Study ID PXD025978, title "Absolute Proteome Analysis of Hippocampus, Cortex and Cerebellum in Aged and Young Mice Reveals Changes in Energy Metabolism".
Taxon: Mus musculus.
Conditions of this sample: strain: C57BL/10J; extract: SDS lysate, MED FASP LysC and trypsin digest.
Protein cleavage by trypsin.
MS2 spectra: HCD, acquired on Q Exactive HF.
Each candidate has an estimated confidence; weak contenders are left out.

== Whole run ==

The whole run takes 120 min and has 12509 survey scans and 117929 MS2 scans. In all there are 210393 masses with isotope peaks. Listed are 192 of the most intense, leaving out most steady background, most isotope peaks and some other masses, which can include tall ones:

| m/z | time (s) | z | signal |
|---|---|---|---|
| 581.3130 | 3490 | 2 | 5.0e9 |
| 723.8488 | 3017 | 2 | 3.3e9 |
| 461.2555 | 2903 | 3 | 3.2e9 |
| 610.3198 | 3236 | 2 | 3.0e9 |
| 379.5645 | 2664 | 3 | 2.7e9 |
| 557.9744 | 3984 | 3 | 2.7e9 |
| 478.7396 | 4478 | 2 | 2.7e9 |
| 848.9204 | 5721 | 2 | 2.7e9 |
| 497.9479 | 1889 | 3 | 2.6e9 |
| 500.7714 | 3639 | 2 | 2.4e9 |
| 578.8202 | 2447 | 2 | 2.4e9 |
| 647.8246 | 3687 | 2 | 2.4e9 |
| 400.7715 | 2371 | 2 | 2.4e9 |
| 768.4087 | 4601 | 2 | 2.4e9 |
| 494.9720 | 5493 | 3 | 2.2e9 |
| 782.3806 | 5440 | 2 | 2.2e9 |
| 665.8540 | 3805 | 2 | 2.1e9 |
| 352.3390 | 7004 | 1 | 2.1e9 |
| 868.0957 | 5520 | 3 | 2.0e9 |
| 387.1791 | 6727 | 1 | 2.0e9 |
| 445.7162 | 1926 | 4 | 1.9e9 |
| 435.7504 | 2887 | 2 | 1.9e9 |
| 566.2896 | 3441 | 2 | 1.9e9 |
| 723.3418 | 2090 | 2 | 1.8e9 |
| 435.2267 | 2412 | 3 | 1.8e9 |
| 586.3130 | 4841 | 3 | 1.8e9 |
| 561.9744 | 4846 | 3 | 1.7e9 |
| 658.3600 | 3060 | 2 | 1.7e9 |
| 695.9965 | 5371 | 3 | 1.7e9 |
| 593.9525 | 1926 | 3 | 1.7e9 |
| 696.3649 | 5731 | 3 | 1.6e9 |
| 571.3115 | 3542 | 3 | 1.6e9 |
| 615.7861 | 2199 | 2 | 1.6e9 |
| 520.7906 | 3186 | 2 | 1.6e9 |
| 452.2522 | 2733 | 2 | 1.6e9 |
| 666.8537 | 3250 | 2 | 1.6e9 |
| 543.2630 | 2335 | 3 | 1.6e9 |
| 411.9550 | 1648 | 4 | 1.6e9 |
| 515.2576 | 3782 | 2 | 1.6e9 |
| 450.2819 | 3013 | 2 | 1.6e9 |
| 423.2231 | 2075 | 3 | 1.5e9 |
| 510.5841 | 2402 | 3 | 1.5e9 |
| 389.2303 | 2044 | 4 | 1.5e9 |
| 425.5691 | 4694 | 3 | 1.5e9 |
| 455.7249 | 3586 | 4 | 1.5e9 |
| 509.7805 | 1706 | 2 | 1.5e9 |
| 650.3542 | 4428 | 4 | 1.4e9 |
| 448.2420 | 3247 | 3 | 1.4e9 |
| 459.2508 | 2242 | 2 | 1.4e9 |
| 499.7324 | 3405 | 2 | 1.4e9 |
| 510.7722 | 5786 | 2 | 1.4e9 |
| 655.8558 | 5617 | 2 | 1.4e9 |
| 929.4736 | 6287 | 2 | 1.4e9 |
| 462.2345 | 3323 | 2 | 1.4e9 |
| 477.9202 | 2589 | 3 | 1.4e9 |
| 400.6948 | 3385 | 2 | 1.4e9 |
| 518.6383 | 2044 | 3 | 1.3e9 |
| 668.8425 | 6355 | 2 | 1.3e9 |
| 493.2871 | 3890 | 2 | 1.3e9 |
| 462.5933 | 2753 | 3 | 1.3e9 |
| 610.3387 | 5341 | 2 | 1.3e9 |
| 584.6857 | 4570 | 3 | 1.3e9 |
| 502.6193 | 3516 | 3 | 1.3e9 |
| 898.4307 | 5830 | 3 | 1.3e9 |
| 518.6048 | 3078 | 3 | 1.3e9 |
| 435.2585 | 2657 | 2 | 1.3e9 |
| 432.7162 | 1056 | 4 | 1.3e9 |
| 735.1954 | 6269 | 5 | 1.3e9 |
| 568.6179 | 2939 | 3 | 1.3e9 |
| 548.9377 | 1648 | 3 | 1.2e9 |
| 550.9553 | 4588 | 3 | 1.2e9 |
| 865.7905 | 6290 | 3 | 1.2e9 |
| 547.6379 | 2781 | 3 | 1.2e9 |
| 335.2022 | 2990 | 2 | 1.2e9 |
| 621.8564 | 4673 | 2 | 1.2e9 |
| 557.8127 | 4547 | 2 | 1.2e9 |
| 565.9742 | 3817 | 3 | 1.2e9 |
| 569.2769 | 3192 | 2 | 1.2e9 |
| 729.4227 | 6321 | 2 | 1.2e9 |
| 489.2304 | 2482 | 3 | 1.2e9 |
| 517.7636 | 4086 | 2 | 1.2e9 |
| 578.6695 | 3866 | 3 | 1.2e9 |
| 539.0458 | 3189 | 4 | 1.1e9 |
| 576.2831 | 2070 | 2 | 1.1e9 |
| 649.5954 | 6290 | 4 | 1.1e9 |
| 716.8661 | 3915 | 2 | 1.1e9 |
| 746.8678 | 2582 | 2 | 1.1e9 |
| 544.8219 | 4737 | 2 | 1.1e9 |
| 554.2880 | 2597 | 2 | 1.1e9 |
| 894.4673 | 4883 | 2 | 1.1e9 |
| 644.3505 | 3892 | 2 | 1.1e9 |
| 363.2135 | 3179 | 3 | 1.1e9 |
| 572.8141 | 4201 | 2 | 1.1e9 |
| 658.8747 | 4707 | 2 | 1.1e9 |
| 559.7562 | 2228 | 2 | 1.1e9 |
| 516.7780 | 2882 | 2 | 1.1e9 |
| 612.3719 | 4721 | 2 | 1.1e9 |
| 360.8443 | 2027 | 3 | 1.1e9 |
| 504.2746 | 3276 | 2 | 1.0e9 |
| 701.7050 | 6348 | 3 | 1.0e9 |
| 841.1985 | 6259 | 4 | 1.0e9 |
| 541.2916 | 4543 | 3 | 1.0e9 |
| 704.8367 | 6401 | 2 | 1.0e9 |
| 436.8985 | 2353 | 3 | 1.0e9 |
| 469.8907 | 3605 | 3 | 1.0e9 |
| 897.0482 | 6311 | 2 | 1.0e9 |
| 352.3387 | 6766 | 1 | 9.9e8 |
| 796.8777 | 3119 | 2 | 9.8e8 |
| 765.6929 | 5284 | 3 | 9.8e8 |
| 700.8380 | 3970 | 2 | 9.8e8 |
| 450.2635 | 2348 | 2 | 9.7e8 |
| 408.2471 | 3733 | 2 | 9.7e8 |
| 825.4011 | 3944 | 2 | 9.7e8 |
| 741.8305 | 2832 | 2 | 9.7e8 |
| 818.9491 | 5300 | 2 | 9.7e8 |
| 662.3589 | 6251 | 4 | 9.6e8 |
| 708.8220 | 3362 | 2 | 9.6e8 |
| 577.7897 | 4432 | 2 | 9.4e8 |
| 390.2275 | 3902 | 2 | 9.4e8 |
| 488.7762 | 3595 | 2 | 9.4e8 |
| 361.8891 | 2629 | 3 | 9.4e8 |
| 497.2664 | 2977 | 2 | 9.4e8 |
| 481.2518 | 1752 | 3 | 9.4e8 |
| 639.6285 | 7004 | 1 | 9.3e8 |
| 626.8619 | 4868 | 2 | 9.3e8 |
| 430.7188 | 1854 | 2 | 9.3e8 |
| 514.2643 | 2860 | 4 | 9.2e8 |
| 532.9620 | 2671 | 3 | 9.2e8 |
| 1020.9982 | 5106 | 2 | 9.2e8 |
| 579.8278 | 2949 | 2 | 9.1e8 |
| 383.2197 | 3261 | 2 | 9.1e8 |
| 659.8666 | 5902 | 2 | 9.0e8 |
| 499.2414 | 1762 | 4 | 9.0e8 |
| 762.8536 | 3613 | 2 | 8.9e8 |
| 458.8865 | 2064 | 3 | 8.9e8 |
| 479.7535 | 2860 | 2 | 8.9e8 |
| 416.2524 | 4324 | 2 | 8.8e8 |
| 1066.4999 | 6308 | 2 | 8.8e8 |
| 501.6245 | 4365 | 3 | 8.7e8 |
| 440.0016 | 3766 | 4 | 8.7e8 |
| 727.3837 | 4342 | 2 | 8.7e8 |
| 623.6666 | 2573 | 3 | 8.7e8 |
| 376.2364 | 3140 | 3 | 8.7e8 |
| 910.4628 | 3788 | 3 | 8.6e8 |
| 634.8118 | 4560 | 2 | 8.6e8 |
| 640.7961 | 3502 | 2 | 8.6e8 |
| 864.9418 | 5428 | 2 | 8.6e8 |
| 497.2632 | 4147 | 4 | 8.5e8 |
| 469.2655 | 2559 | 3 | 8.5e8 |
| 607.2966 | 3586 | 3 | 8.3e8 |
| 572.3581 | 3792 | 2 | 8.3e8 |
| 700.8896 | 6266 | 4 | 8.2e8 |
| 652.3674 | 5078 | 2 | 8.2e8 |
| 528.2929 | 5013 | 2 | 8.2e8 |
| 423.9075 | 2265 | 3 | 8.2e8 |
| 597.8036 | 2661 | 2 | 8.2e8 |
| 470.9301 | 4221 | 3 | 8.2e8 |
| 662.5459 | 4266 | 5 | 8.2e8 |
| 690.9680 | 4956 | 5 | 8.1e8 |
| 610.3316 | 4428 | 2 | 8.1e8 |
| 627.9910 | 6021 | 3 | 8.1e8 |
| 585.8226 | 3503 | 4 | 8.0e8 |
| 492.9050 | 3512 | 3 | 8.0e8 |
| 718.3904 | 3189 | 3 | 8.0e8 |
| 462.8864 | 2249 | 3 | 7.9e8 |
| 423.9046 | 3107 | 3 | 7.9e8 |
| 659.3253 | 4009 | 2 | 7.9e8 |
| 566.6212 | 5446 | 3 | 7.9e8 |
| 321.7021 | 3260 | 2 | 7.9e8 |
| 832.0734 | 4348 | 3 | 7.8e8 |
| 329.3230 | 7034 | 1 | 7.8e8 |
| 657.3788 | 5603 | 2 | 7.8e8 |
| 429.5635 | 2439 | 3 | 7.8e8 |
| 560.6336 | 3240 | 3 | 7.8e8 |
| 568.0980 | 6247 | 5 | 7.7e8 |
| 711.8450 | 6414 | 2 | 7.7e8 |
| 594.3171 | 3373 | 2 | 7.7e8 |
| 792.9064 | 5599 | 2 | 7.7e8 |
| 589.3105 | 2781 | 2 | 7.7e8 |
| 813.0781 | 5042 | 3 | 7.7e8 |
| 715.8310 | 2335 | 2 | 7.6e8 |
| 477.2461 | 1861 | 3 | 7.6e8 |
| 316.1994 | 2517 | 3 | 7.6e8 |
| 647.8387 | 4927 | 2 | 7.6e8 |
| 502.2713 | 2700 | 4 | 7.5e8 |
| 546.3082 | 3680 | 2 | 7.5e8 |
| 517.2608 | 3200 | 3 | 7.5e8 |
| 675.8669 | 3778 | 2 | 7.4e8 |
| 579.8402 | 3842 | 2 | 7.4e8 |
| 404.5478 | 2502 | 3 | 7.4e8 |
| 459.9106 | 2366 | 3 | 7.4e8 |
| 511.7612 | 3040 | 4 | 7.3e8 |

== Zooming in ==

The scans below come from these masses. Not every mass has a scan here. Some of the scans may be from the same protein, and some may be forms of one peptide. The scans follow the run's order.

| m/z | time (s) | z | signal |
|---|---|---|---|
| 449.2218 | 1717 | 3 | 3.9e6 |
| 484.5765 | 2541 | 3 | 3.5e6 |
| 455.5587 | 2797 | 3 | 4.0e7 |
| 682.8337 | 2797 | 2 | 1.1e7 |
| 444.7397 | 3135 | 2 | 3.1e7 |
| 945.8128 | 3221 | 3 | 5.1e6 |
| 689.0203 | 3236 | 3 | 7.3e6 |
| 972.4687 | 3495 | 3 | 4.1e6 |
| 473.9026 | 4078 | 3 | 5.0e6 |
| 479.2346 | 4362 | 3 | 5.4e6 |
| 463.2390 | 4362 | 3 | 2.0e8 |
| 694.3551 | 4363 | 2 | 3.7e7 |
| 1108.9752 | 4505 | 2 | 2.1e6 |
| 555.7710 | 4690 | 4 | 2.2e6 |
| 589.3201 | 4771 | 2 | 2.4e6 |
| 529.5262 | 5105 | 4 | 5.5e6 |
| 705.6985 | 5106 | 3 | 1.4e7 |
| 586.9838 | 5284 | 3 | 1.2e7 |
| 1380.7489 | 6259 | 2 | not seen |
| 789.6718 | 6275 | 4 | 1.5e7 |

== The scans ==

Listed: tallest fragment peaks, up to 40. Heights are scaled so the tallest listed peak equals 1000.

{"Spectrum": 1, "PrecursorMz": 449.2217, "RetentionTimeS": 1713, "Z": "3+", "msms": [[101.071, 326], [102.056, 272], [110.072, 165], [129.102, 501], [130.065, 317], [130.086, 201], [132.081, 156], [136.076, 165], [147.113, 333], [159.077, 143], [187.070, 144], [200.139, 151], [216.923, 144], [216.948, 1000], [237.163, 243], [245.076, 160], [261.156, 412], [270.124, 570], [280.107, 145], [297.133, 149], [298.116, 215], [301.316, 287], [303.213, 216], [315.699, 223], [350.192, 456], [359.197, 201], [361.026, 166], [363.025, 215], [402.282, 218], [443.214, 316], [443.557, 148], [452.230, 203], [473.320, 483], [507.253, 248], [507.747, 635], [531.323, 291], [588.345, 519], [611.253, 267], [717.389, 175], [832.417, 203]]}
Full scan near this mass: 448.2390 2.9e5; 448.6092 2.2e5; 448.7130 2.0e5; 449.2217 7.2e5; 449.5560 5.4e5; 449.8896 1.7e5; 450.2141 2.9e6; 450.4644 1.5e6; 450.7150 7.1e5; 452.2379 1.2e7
Identified fragments:
  147.113 y1+ +K
  303.213 y2+ +R
  402.282 y3+ +V
  473.320 y4+ +A
  237.163 y4++
  588.345 y5+ +D
  717.389 y6+ +E
  359.197 y6++
  832.417 y7+ +D
  452.230 y8++ +A
  129.102 y1-H2O+
  130.086 y1-NH3+
  350.192 y6-H2O++
  507.253 y9-H2O++
  507.747 y9-NH3++
  297.133 b2-H2O+
  298.116 b2-NH3+
  611.253 b5-H2O+
  101.071 a1+
  443.214 precursor-H2O+++
  159.077 int AD-CO
  187.070 int AD
  245.076 int DE
  102.056 Imm-E
First choice: QWQADEDAVRK (99%)
Protein: Numb-like protein (Numbl, O08919)

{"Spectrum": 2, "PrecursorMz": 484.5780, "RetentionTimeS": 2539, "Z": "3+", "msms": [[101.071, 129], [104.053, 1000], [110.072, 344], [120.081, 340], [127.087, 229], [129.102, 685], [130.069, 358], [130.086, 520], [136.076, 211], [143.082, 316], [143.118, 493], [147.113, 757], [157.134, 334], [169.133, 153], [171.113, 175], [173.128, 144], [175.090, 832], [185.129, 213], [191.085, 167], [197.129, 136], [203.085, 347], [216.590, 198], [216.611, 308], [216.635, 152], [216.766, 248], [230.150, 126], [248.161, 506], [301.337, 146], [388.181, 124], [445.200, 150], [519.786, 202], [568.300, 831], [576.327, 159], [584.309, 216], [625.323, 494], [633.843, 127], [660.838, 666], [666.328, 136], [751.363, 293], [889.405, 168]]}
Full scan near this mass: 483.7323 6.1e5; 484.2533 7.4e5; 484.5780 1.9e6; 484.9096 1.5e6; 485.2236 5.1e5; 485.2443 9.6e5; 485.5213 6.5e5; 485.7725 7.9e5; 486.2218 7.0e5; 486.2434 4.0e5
Identified fragments:
  147.113 y1+ +K
  248.161 y2+ +T
  568.300 y10++
  625.323 y11++ +N
  660.838 y12++ +A
  203.085 b2+ +MA
  129.102 y1-H2O+
  130.086 y1-NH3+
  230.150 y2-H2O+
  175.090 a2+
  104.053 Imm-M
  136.076 Imm-Y
First choice: MANPARSPYCITK (90%)
Protein: D-beta-hydroxybutyrate dehydrogenase, mitochondrial (Bdh1, Q80XN0)

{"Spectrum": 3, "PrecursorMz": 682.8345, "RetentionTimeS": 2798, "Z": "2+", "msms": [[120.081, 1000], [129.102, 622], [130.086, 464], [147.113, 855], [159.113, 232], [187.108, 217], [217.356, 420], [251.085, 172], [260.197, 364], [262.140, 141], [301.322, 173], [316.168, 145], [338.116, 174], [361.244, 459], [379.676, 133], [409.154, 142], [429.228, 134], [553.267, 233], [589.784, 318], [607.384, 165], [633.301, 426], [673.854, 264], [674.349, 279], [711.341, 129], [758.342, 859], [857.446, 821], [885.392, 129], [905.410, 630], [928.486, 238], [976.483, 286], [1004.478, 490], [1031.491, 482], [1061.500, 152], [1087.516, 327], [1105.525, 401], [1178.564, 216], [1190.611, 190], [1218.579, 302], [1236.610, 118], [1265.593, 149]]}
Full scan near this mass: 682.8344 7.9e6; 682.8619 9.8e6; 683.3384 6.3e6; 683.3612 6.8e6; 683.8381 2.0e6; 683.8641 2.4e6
Identified fragments:
  147.113 y1+ +K
  262.140 y2+ +D
  857.446 y7+
  429.228 y7++
  928.486 y8+ +A
  1031.491 y9+ +C
  1178.564 y10+ +F
  589.784 y10++
  1265.593 y11+ +S
  633.301 y11++
  187.108 b2+ +VS
  129.102 y1-H2O+
  130.086 y1-NH3+
  316.168 b3-H2O+
  159.113 a2+
  251.085 int FC
  338.116 int SFC
  409.154 int SFCA
  711.341 int PDRNLD
  120.081 Imm-F
First choice: VSFCAPDRNLDK (99%)
Protein: Numb-like protein (Numbl, O08919)
Probable second peptide in the scan: RTAAENDFVTLK (2+), giving y2+ 260.197, y3+ 361.244, y5+ 607.384, b7+ 758.342, b8+ 905.410, b9+ 1004.478, b10+ 1105.525

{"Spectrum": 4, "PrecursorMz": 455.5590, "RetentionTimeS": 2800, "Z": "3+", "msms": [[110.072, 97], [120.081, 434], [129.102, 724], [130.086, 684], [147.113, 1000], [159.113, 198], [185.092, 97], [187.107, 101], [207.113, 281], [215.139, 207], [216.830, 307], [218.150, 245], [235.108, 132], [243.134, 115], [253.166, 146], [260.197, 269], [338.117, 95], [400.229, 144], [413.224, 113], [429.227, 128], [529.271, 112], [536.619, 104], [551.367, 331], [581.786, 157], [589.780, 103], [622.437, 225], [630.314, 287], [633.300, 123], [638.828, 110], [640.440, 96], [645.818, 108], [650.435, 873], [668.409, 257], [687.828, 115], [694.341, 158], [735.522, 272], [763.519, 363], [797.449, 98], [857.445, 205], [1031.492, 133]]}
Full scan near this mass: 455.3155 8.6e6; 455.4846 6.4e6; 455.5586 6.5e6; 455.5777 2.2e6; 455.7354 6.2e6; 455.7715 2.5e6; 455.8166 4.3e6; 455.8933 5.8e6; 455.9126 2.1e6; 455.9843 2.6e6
Same neutral mass as scan 3, in a different charge state and at about the same time. Recurring here: scan 3's b2+, y1+, y7+, y7++, y9+, y10++ and y11++.
Identified fragments:
  147.113 y1+ +K
  857.445 y7+
  429.227 y7++
  1031.492 y9+ +CA
  589.780 y10++ +F
  633.300 y11++ +S
  187.107 b2+ +VS
  129.102 y1-H2O+
  130.086 y1-NH3+
  159.113 a2+
  338.117 int SFC
  120.081 Imm-F
First choice: VSFCAPDRNLDK (90%)
Protein: Numb-like protein (Numbl, O08919)

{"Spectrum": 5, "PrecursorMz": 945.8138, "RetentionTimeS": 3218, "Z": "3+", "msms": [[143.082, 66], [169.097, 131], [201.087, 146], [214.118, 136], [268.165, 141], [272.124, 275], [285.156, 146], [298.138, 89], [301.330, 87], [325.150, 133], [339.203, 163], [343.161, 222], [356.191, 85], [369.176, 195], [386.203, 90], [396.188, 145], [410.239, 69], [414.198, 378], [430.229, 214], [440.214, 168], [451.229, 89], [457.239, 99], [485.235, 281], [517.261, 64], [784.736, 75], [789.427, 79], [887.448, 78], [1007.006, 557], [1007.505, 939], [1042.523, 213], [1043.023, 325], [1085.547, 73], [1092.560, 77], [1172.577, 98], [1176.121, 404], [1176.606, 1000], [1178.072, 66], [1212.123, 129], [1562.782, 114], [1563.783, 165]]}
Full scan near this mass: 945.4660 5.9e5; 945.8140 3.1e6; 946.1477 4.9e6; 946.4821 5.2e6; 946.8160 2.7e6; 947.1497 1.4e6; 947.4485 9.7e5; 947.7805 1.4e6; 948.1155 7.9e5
Identified fragments:
  430.229 y4+
  517.261 y5+ +S
  887.448 y9+
  1085.547 y11+ +PT
  1172.577 y12+ +S
  1562.782 y16+
  1007.006 y21++
  1042.523 y22++ +A
  201.087 b2+ +AE
  272.124 b3+ +A
  343.161 b4+ +A
  414.198 b5+ +A
  485.235 b6+ +A
  325.150 b4-H2O+
  396.188 b5-H2O+
  386.203 a5+
  457.239 a6+
  143.082 int AA
  169.097 int AP
  214.118 int AAA
  268.165 int PAV
  285.156 int AAAA
  339.203 int APAV
  451.229 int PGPAQ
  1007.505 y21++ isotope
  1043.023 y22++ isotope
  1563.783 y16+ isotope
First choice: AEAAAAPAVAPGPAQPGHVSPTPATTSPGEK (90%)
Protein: Numb-like protein (Numbl, O08919)

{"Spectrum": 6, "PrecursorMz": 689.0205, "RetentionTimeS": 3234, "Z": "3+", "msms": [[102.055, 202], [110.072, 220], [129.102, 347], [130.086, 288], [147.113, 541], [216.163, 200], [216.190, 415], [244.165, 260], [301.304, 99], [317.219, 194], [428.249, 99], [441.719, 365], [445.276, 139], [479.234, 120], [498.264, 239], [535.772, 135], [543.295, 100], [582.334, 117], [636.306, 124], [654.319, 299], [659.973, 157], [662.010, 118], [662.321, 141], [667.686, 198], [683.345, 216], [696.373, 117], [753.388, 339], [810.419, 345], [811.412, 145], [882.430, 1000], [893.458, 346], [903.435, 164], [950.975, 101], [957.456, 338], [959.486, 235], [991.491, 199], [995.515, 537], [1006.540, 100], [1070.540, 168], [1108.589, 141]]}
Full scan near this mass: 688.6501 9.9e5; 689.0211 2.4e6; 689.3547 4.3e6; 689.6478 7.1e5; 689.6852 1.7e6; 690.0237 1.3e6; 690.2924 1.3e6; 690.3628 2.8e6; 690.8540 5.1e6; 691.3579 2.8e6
Identified fragments: no ion series assigned
First choice: unidentified

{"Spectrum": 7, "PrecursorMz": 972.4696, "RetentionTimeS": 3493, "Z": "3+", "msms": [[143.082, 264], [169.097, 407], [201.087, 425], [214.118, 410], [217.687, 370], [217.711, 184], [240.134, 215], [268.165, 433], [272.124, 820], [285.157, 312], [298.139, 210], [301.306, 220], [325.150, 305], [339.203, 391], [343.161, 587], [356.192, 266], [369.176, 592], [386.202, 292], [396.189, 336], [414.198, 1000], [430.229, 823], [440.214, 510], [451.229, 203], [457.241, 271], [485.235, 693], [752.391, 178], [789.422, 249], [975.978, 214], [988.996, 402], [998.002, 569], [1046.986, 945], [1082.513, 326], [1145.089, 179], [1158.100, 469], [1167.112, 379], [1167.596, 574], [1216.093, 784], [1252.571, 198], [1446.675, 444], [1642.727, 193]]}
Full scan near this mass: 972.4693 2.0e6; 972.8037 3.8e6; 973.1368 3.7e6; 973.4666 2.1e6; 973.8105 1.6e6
Identified fragments:
  430.229 y4+
  1046.986 y21++
  1082.513 y22++ +A
  1216.093 y25++ +PAV
  201.087 b2+ +AE
  272.124 b3+ +A
  343.161 b4+ +A
  414.198 b5+ +A
  485.235 b6+ +A
  752.391 b9+ +PAV
  998.002 y21-H3PO4++
  325.150 b4-H2O+
  396.189 b5-H2O+
  386.202 a5+
  457.241 a6+
  143.082 int AA
  169.097 int AP
  214.118 int AAA
  240.134 int AAP
  268.165 int PAV
  285.157 int AAAA
  339.203 int APAV
  451.229 int PGPAQ
First choice: AEAAAAPAVAPGPAQPGHVS[Phospho]PTPATTSPGEK (30%); else AEAAAAPAVAPGPAQPGHVSPTPATTS[Phospho]PGEK (30%); else AEAAAAPAVAPGPAQPGHVSPT[Phospho]PATTSPGEK (15%); else AEAAAAPAVAPGPAQPGHVSPTPAT[Phospho]TSPGEK (5%); else anything else (20%)
The peaks do not settle the modification site.
Protein: Numb-like protein (Numbl, O08919)

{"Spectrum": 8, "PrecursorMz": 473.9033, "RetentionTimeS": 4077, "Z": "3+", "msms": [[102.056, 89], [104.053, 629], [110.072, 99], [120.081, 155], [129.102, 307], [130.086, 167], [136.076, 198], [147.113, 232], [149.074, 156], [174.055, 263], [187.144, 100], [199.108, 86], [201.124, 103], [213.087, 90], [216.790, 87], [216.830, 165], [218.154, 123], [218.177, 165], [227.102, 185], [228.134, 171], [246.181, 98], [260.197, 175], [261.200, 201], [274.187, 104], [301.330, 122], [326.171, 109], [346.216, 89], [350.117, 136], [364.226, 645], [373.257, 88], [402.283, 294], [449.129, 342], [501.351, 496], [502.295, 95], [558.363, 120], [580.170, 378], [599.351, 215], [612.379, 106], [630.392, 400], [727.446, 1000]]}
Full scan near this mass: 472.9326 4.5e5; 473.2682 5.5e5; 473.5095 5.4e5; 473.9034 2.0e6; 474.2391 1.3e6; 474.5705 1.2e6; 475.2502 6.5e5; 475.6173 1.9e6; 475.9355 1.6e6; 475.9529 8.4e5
Identified fragments:
  147.113 y1+ +K
  402.283 y3+ +VR
  501.351 y4+ +V
  630.392 y5+ +E
  727.446 y6+ +P
  364.226 y6++
  350.117 b2+ +MW[Dioxidation]
  580.170 b4+ +DD
  129.102 y1-H2O+
  130.086 y1-NH3+
  612.379 y5-H2O+
  199.108 int PE-CO
  227.102 int PE
  326.171 int DLP
  449.129 int W[Dioxidation]DD
  102.056 Imm-E
  104.053 Imm-M
First choice: MW[Dioxidation]DDLPEVVRK (60%); else M[Dioxidation]WDDLPEVVRK (30%)
The peaks do not settle the modification site.
Protein: D-beta-hydroxybutyrate dehydrogenase, mitochondrial (Bdh1, Q80XN0)

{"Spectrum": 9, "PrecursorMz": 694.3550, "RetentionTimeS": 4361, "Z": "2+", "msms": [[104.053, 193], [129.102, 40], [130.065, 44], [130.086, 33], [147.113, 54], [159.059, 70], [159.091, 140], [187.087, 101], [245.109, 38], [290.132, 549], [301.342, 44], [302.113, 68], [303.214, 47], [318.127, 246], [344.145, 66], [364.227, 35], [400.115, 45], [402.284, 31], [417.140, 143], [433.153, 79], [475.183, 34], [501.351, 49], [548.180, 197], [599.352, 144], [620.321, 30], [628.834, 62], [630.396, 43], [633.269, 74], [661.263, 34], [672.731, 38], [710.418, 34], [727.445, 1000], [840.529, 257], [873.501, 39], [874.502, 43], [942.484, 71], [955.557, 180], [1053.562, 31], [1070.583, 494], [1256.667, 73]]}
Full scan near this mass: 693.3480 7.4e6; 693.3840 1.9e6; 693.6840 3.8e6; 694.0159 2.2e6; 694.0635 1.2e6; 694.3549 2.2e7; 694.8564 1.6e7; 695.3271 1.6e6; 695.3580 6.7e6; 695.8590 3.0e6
Identified fragments:
  147.113 y1+ +K
  303.214 y2+ +R
  402.284 y3+ +V
  501.351 y4+ +V
  630.396 y5+ +E
  727.445 y6+ +P
  364.227 y6++
  840.529 y7+ +L
  955.557 y8+ +D
  1070.583 y9+ +D
  1256.667 y10+ +W
  628.834 y10++
  318.127 b2+ +MW
  433.153 b3+ +D
  548.180 b4+ +D
  661.263 b5+ +L
  129.102 y1-H2O+
  130.086 y1-NH3+
  710.418 y6-NH3+
  1053.562 y9-NH3+
  620.321 y10-NH3++
  290.132 a2+
  633.269 a5+
  302.113 int WD
  344.145 int DDL
  417.140 int WDD
  104.053 Imm-M
  159.091 Imm-W
First choice: MWDDLPEVVRK (99%)
Protein: D-beta-hydroxybutyrate dehydrogenase, mitochondrial (Bdh1, Q80XN0)

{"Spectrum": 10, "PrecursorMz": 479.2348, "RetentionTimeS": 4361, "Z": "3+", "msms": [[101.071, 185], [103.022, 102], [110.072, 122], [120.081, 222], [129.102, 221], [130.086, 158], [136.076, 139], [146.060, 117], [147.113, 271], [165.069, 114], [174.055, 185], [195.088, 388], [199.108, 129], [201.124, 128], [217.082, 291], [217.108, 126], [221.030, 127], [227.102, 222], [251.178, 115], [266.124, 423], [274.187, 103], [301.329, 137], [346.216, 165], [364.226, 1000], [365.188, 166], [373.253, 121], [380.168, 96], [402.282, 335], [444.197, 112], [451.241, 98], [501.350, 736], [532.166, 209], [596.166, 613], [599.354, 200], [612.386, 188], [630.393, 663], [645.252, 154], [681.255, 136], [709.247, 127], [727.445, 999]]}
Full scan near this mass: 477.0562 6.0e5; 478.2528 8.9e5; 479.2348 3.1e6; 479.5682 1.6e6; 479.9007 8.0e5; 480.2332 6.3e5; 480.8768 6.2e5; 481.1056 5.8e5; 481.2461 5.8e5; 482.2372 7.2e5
Relative to scan 9, this peptide measures about 47.99 Da heavier. Recurring here: scan 9's y1+, y3+, y4+, y5+, y6+ and y6++. Moved by the same mass: scan 9's b4+ to 596.166, b5+ to 709.247.
Identified fragments:
  147.113 y1+ +K
  402.282 y3+ +VR
  501.350 y4+ +V
  251.178 y4++
  630.393 y5+ +E
  727.445 y6+ +P
  364.226 y6++
  596.166 b4+
  709.247 b5+ +L
  129.102 y1-H2O+
  130.086 y1-NH3+
  612.386 y5-H2O+
  532.166 b4-CH4SO+
  645.252 b5-CH4SO+
  681.255 a5+
  199.108 int PE-CO
  227.102 int PE
First choice: M[Oxidation]W[Dioxidation]DDLPEVVRK (85%); else anything else (15%)
Protein: D-beta-hydroxybutyrate dehydrogenase, mitochondrial (Bdh1, Q80XN0)

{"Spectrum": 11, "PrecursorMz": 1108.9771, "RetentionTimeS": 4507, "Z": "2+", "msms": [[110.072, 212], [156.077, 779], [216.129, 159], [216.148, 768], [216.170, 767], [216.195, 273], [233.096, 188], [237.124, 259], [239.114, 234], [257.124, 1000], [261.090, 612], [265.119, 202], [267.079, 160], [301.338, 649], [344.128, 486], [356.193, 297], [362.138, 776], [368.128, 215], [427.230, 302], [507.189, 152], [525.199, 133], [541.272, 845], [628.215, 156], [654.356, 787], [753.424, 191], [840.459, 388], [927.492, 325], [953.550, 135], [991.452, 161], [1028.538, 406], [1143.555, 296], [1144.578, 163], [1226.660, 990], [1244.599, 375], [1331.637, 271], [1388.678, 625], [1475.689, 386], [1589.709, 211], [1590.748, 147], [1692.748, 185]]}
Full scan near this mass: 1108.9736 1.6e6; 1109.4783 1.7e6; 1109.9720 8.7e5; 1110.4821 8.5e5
Identified fragments:
  156.077 y1+ +H
  257.124 y2+ +T
  356.193 y3+ +V
  427.230 y4+ +A
  541.272 y5+ +N
  654.356 y6+ +I
  753.424 y7+ +V
  840.459 y8+ +S
  927.492 y9+ +S
  1028.538 y10+ +T
  1143.555 y11+ +D
  1244.599 y12+ +T
  1331.637 y13+ +S
  1388.678 y14+ +G
  1475.689 y15+ +S
  1692.748 y17+ +CN
  261.090 b2+ +ME
  362.138 b3+ +T
  525.199 b4+ +Y
  628.215 b5+ +C
  239.114 y2-H2O+
  344.128 b3-H2O+
  507.189 b4-H2O+
  233.096 a2+
  237.124 int TY-CO
  265.119 int TY
  267.079 int YC
  368.128 int TYC
  110.072 Imm-H
First choice: METYCNSGSTDTSSVINAVTH (99%)
Protein: D-beta-hydroxybutyrate dehydrogenase, mitochondrial (Bdh1, Q80XN0)

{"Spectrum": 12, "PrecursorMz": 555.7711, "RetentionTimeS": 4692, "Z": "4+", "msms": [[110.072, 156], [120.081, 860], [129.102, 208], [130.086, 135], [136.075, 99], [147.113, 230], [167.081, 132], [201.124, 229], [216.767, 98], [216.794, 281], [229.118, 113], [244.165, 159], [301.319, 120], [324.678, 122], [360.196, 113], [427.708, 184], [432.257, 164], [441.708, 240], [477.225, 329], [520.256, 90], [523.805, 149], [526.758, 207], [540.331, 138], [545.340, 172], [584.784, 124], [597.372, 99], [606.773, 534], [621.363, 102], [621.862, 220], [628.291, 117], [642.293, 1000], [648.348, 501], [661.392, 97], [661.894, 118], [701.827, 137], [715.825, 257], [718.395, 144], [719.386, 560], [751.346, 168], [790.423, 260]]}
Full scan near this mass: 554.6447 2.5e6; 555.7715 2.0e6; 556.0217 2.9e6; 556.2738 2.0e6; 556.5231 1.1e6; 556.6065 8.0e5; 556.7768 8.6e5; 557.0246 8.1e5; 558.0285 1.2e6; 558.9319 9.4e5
Identified fragments:
  147.113 y1+ +K
  432.257 y3+ +ER
  545.340 y4+ +L
  648.348 y5+ +C
  324.678 y5++
  719.386 y6+ +A
  360.196 y6++
  790.423 y7+ +A
  584.784 y11++
  441.708 b8++
  477.225 b9++ +A
  526.758 b10++ +V
  606.773 b12++ +GC
  642.293 b13++ +A
  715.825 b14++ +F
  751.346 b15++ +A
  129.102 y1-H2O+
  130.086 y1-NH3+
  201.124 int LS
  110.072 Imm-H
  120.081 Imm-F
First choice: DSGERLSHAVGCAFAACLERK (99%)
Protein: Numb-like protein (Numbl, O08919)

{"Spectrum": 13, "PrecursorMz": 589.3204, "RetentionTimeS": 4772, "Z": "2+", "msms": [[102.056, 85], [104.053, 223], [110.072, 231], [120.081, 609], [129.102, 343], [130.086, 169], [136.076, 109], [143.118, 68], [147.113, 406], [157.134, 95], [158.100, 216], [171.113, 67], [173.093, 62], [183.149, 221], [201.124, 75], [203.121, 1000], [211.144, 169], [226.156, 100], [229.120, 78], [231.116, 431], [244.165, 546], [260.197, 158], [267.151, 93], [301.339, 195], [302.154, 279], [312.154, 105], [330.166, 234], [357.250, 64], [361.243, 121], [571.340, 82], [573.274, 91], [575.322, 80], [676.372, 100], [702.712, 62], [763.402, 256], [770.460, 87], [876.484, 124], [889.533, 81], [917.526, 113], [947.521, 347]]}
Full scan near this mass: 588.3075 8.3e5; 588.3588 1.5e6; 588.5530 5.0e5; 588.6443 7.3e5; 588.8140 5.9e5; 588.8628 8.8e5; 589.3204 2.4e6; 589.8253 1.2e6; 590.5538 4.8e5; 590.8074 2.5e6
Identified fragments:
  147.113 y1+ +K
  244.165 y2+ +P
  357.250 y3+ +L
  575.322 y5+ +SM
  676.372 y6+ +T
  763.402 y7+ +S
  876.484 y8+ +L
  947.521 y9+ +A
  231.116 b2+ +MV
  302.154 b3+ +A
  129.102 y1-H2O+
  130.086 y1-NH3+
  226.156 y2-H2O+
  203.121 a2+
  143.118 int VA-CO
  171.113 int VA
  183.149 int LP-CO
  201.124 int LS
  211.144 int LP
  104.053 Imm-M
First choice: MVALSTSMLPK (99%)
Protein: Queuine tRNA-ribosyltransferase catalytic subunit 1 (Qtrt1, Q9JMA2)

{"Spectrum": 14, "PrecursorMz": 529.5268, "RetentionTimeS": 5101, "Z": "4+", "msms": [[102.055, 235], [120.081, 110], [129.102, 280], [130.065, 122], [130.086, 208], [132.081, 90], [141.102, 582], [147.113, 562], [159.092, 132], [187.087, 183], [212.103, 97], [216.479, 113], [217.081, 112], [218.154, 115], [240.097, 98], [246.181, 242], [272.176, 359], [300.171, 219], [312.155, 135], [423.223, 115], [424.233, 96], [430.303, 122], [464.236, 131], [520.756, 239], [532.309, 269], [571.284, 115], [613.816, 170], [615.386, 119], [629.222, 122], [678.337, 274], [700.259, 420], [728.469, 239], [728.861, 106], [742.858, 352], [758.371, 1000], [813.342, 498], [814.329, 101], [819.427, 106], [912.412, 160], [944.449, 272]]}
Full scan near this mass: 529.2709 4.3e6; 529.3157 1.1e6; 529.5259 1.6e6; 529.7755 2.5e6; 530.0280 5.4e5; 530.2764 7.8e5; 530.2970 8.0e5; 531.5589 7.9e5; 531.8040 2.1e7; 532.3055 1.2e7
Identified fragments:
  147.113 y1+ +K
  532.309 y5+
  571.284 b5+
  464.236 b8++ +AER
  613.816 b10++ +WL
  678.337 b11++ +E
  742.858 b12++ +E
  129.102 y1-H2O+
  130.086 y1-NH3+
  424.233 b4-H2O+
  102.055 Imm-E
  159.092 Imm-W
First choice: RTPSEAERWLEEVSQVAK (90%)
Protein: Numb-like protein (Numbl, O08919)

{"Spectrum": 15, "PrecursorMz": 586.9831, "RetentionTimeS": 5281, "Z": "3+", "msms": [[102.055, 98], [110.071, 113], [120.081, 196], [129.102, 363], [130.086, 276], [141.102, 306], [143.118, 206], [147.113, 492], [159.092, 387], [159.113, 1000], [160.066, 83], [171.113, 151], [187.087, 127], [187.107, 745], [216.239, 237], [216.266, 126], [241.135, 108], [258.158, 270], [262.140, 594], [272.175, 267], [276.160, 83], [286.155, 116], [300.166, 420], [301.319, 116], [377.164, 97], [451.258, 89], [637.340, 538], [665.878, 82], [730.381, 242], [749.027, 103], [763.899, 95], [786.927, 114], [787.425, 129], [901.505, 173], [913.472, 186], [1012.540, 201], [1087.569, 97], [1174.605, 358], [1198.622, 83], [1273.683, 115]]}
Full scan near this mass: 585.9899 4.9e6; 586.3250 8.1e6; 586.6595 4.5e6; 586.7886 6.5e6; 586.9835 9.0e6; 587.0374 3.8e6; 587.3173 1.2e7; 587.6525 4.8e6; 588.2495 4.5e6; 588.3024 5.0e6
Identified fragments:
  147.113 y1+ +K
  262.140 y2+ +D
  377.164 y3+ +D
  901.505 y8+
  451.258 y8++
  1087.569 y10+ +AD
  1174.605 y11+ +S
  1273.683 y12+ +V
  637.340 y12++
  730.381 y13++ +W
  786.927 y14++ +L
  187.107 b2+ +SV
  129.102 y1-H2O+
  130.086 y1-NH3+
  159.113 a2+
  143.118 int GL-CO
  171.113 int GL
  258.158 int WV-CO
  286.155 int WV
  159.092 Imm-W
  787.425 y14++ isotope
First choice: SVLWVSADGLRVVDDK (99%)
Protein: Numb-like protein (Numbl, O08919)

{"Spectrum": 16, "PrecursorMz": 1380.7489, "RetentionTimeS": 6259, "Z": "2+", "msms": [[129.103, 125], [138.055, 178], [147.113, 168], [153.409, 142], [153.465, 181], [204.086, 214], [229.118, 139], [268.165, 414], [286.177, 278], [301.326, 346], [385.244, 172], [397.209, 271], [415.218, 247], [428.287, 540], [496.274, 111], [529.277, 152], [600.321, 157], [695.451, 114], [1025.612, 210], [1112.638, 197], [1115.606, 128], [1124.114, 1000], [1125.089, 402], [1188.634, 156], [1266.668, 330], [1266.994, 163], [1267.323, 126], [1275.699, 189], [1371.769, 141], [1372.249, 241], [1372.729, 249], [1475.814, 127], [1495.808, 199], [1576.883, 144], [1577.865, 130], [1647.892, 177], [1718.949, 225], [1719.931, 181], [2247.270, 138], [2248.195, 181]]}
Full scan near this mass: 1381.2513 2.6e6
Identified fragments:
  147.113 y1+ +K
  1025.612 y9+
  1112.638 y10+ +S
  1275.699 y11+ +Y
  1475.814 y13+ +SL
  1576.883 y14+ +T
  1647.892 y15+ +A
  1718.949 y16+ +A
  1124.114 y21++
  1188.634 y22++ +E
  286.177 b3+ +VSV
  385.244 b4+ +V
  1372.729 b14+
  129.103 y1-H2O+
  1115.606 y21-NH3++
  268.165 b3-H2O+
  496.274 b5-H2O+
  1371.769 precursor-H2O++
  1372.249 precursor-NH3++
  229.118 int VE
  415.218 int SVVE
  529.277 int PGNFI
First choice: VSVVEPGNFIAATSLYSPERIQAIAK (90%)
Protein: D-beta-hydroxybutyrate dehydrogenase, mitochondrial (Bdh1, Q80XN0)

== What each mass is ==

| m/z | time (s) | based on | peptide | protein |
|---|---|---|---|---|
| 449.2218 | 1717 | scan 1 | QWQADEDAVRK | Numbl |
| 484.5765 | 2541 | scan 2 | MANPARSPYCITK | Bdh1 |
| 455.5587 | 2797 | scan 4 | VSFCAPDRNLDK | Numbl |
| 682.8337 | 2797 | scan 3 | VSFCAPDRNLDK | Numbl |
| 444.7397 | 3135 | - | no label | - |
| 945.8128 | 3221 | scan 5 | AEAAAAPAVAPGPAQPGHVSPTPATTSPGEK | Numbl |
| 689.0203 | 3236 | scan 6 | no label | - |
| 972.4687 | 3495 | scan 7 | AEAAAAPAVAPGPAQPGHVS[Phospho]PTPATTSPGEK (site uncertain) | Numbl |
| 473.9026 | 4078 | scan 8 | MW[Dioxidation]DDLPEVVRK (site uncertain) | Bdh1 |
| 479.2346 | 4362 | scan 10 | M[Oxidation]W[Dioxidation]DDLPEVVRK | Bdh1 |
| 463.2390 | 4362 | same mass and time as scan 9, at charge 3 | MWDDLPEVVRK | Bdh1 |
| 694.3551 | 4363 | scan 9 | MWDDLPEVVRK | Bdh1 |
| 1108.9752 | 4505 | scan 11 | METYCNSGSTDTSSVINAVTH | Bdh1 |
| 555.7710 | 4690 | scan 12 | DSGERLSHAVGCAFAACLERK | Numbl |
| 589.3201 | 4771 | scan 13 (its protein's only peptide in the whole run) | MVALSTSMLPK | Qtrt1 (rests on one peptide) |
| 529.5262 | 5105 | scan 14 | RTPSEAERWLEEVSQVAK | Numbl |
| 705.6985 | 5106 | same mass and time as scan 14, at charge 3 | RTPSEAERWLEEVSQVAK | Numbl |
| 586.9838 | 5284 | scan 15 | SVLWVSADGLRVVDDK | Numbl |
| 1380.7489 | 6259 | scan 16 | VSVVEPGNFIAATSLYSPERIQAIAK | Bdh1 |
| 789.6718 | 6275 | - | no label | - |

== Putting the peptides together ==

- Scans 1, 3, 4, 5, 7, 12, 14 and 15: 6 peptides of Numb-like protein (Numbl, O08919). These scans cover residues 65-75, 116-131, 144-155, 179-199, 244-274 and 408-425 of its 604 residues.
- Scans 2, 8, 9, 10, 11 and 16: 4 peptides of D-beta-hydroxybutyrate dehydrogenase, mitochondrial (Bdh1, Q80XN0). These scans cover residues 200-212, 233-258, 260-270 and 284-304 of its 343 residues.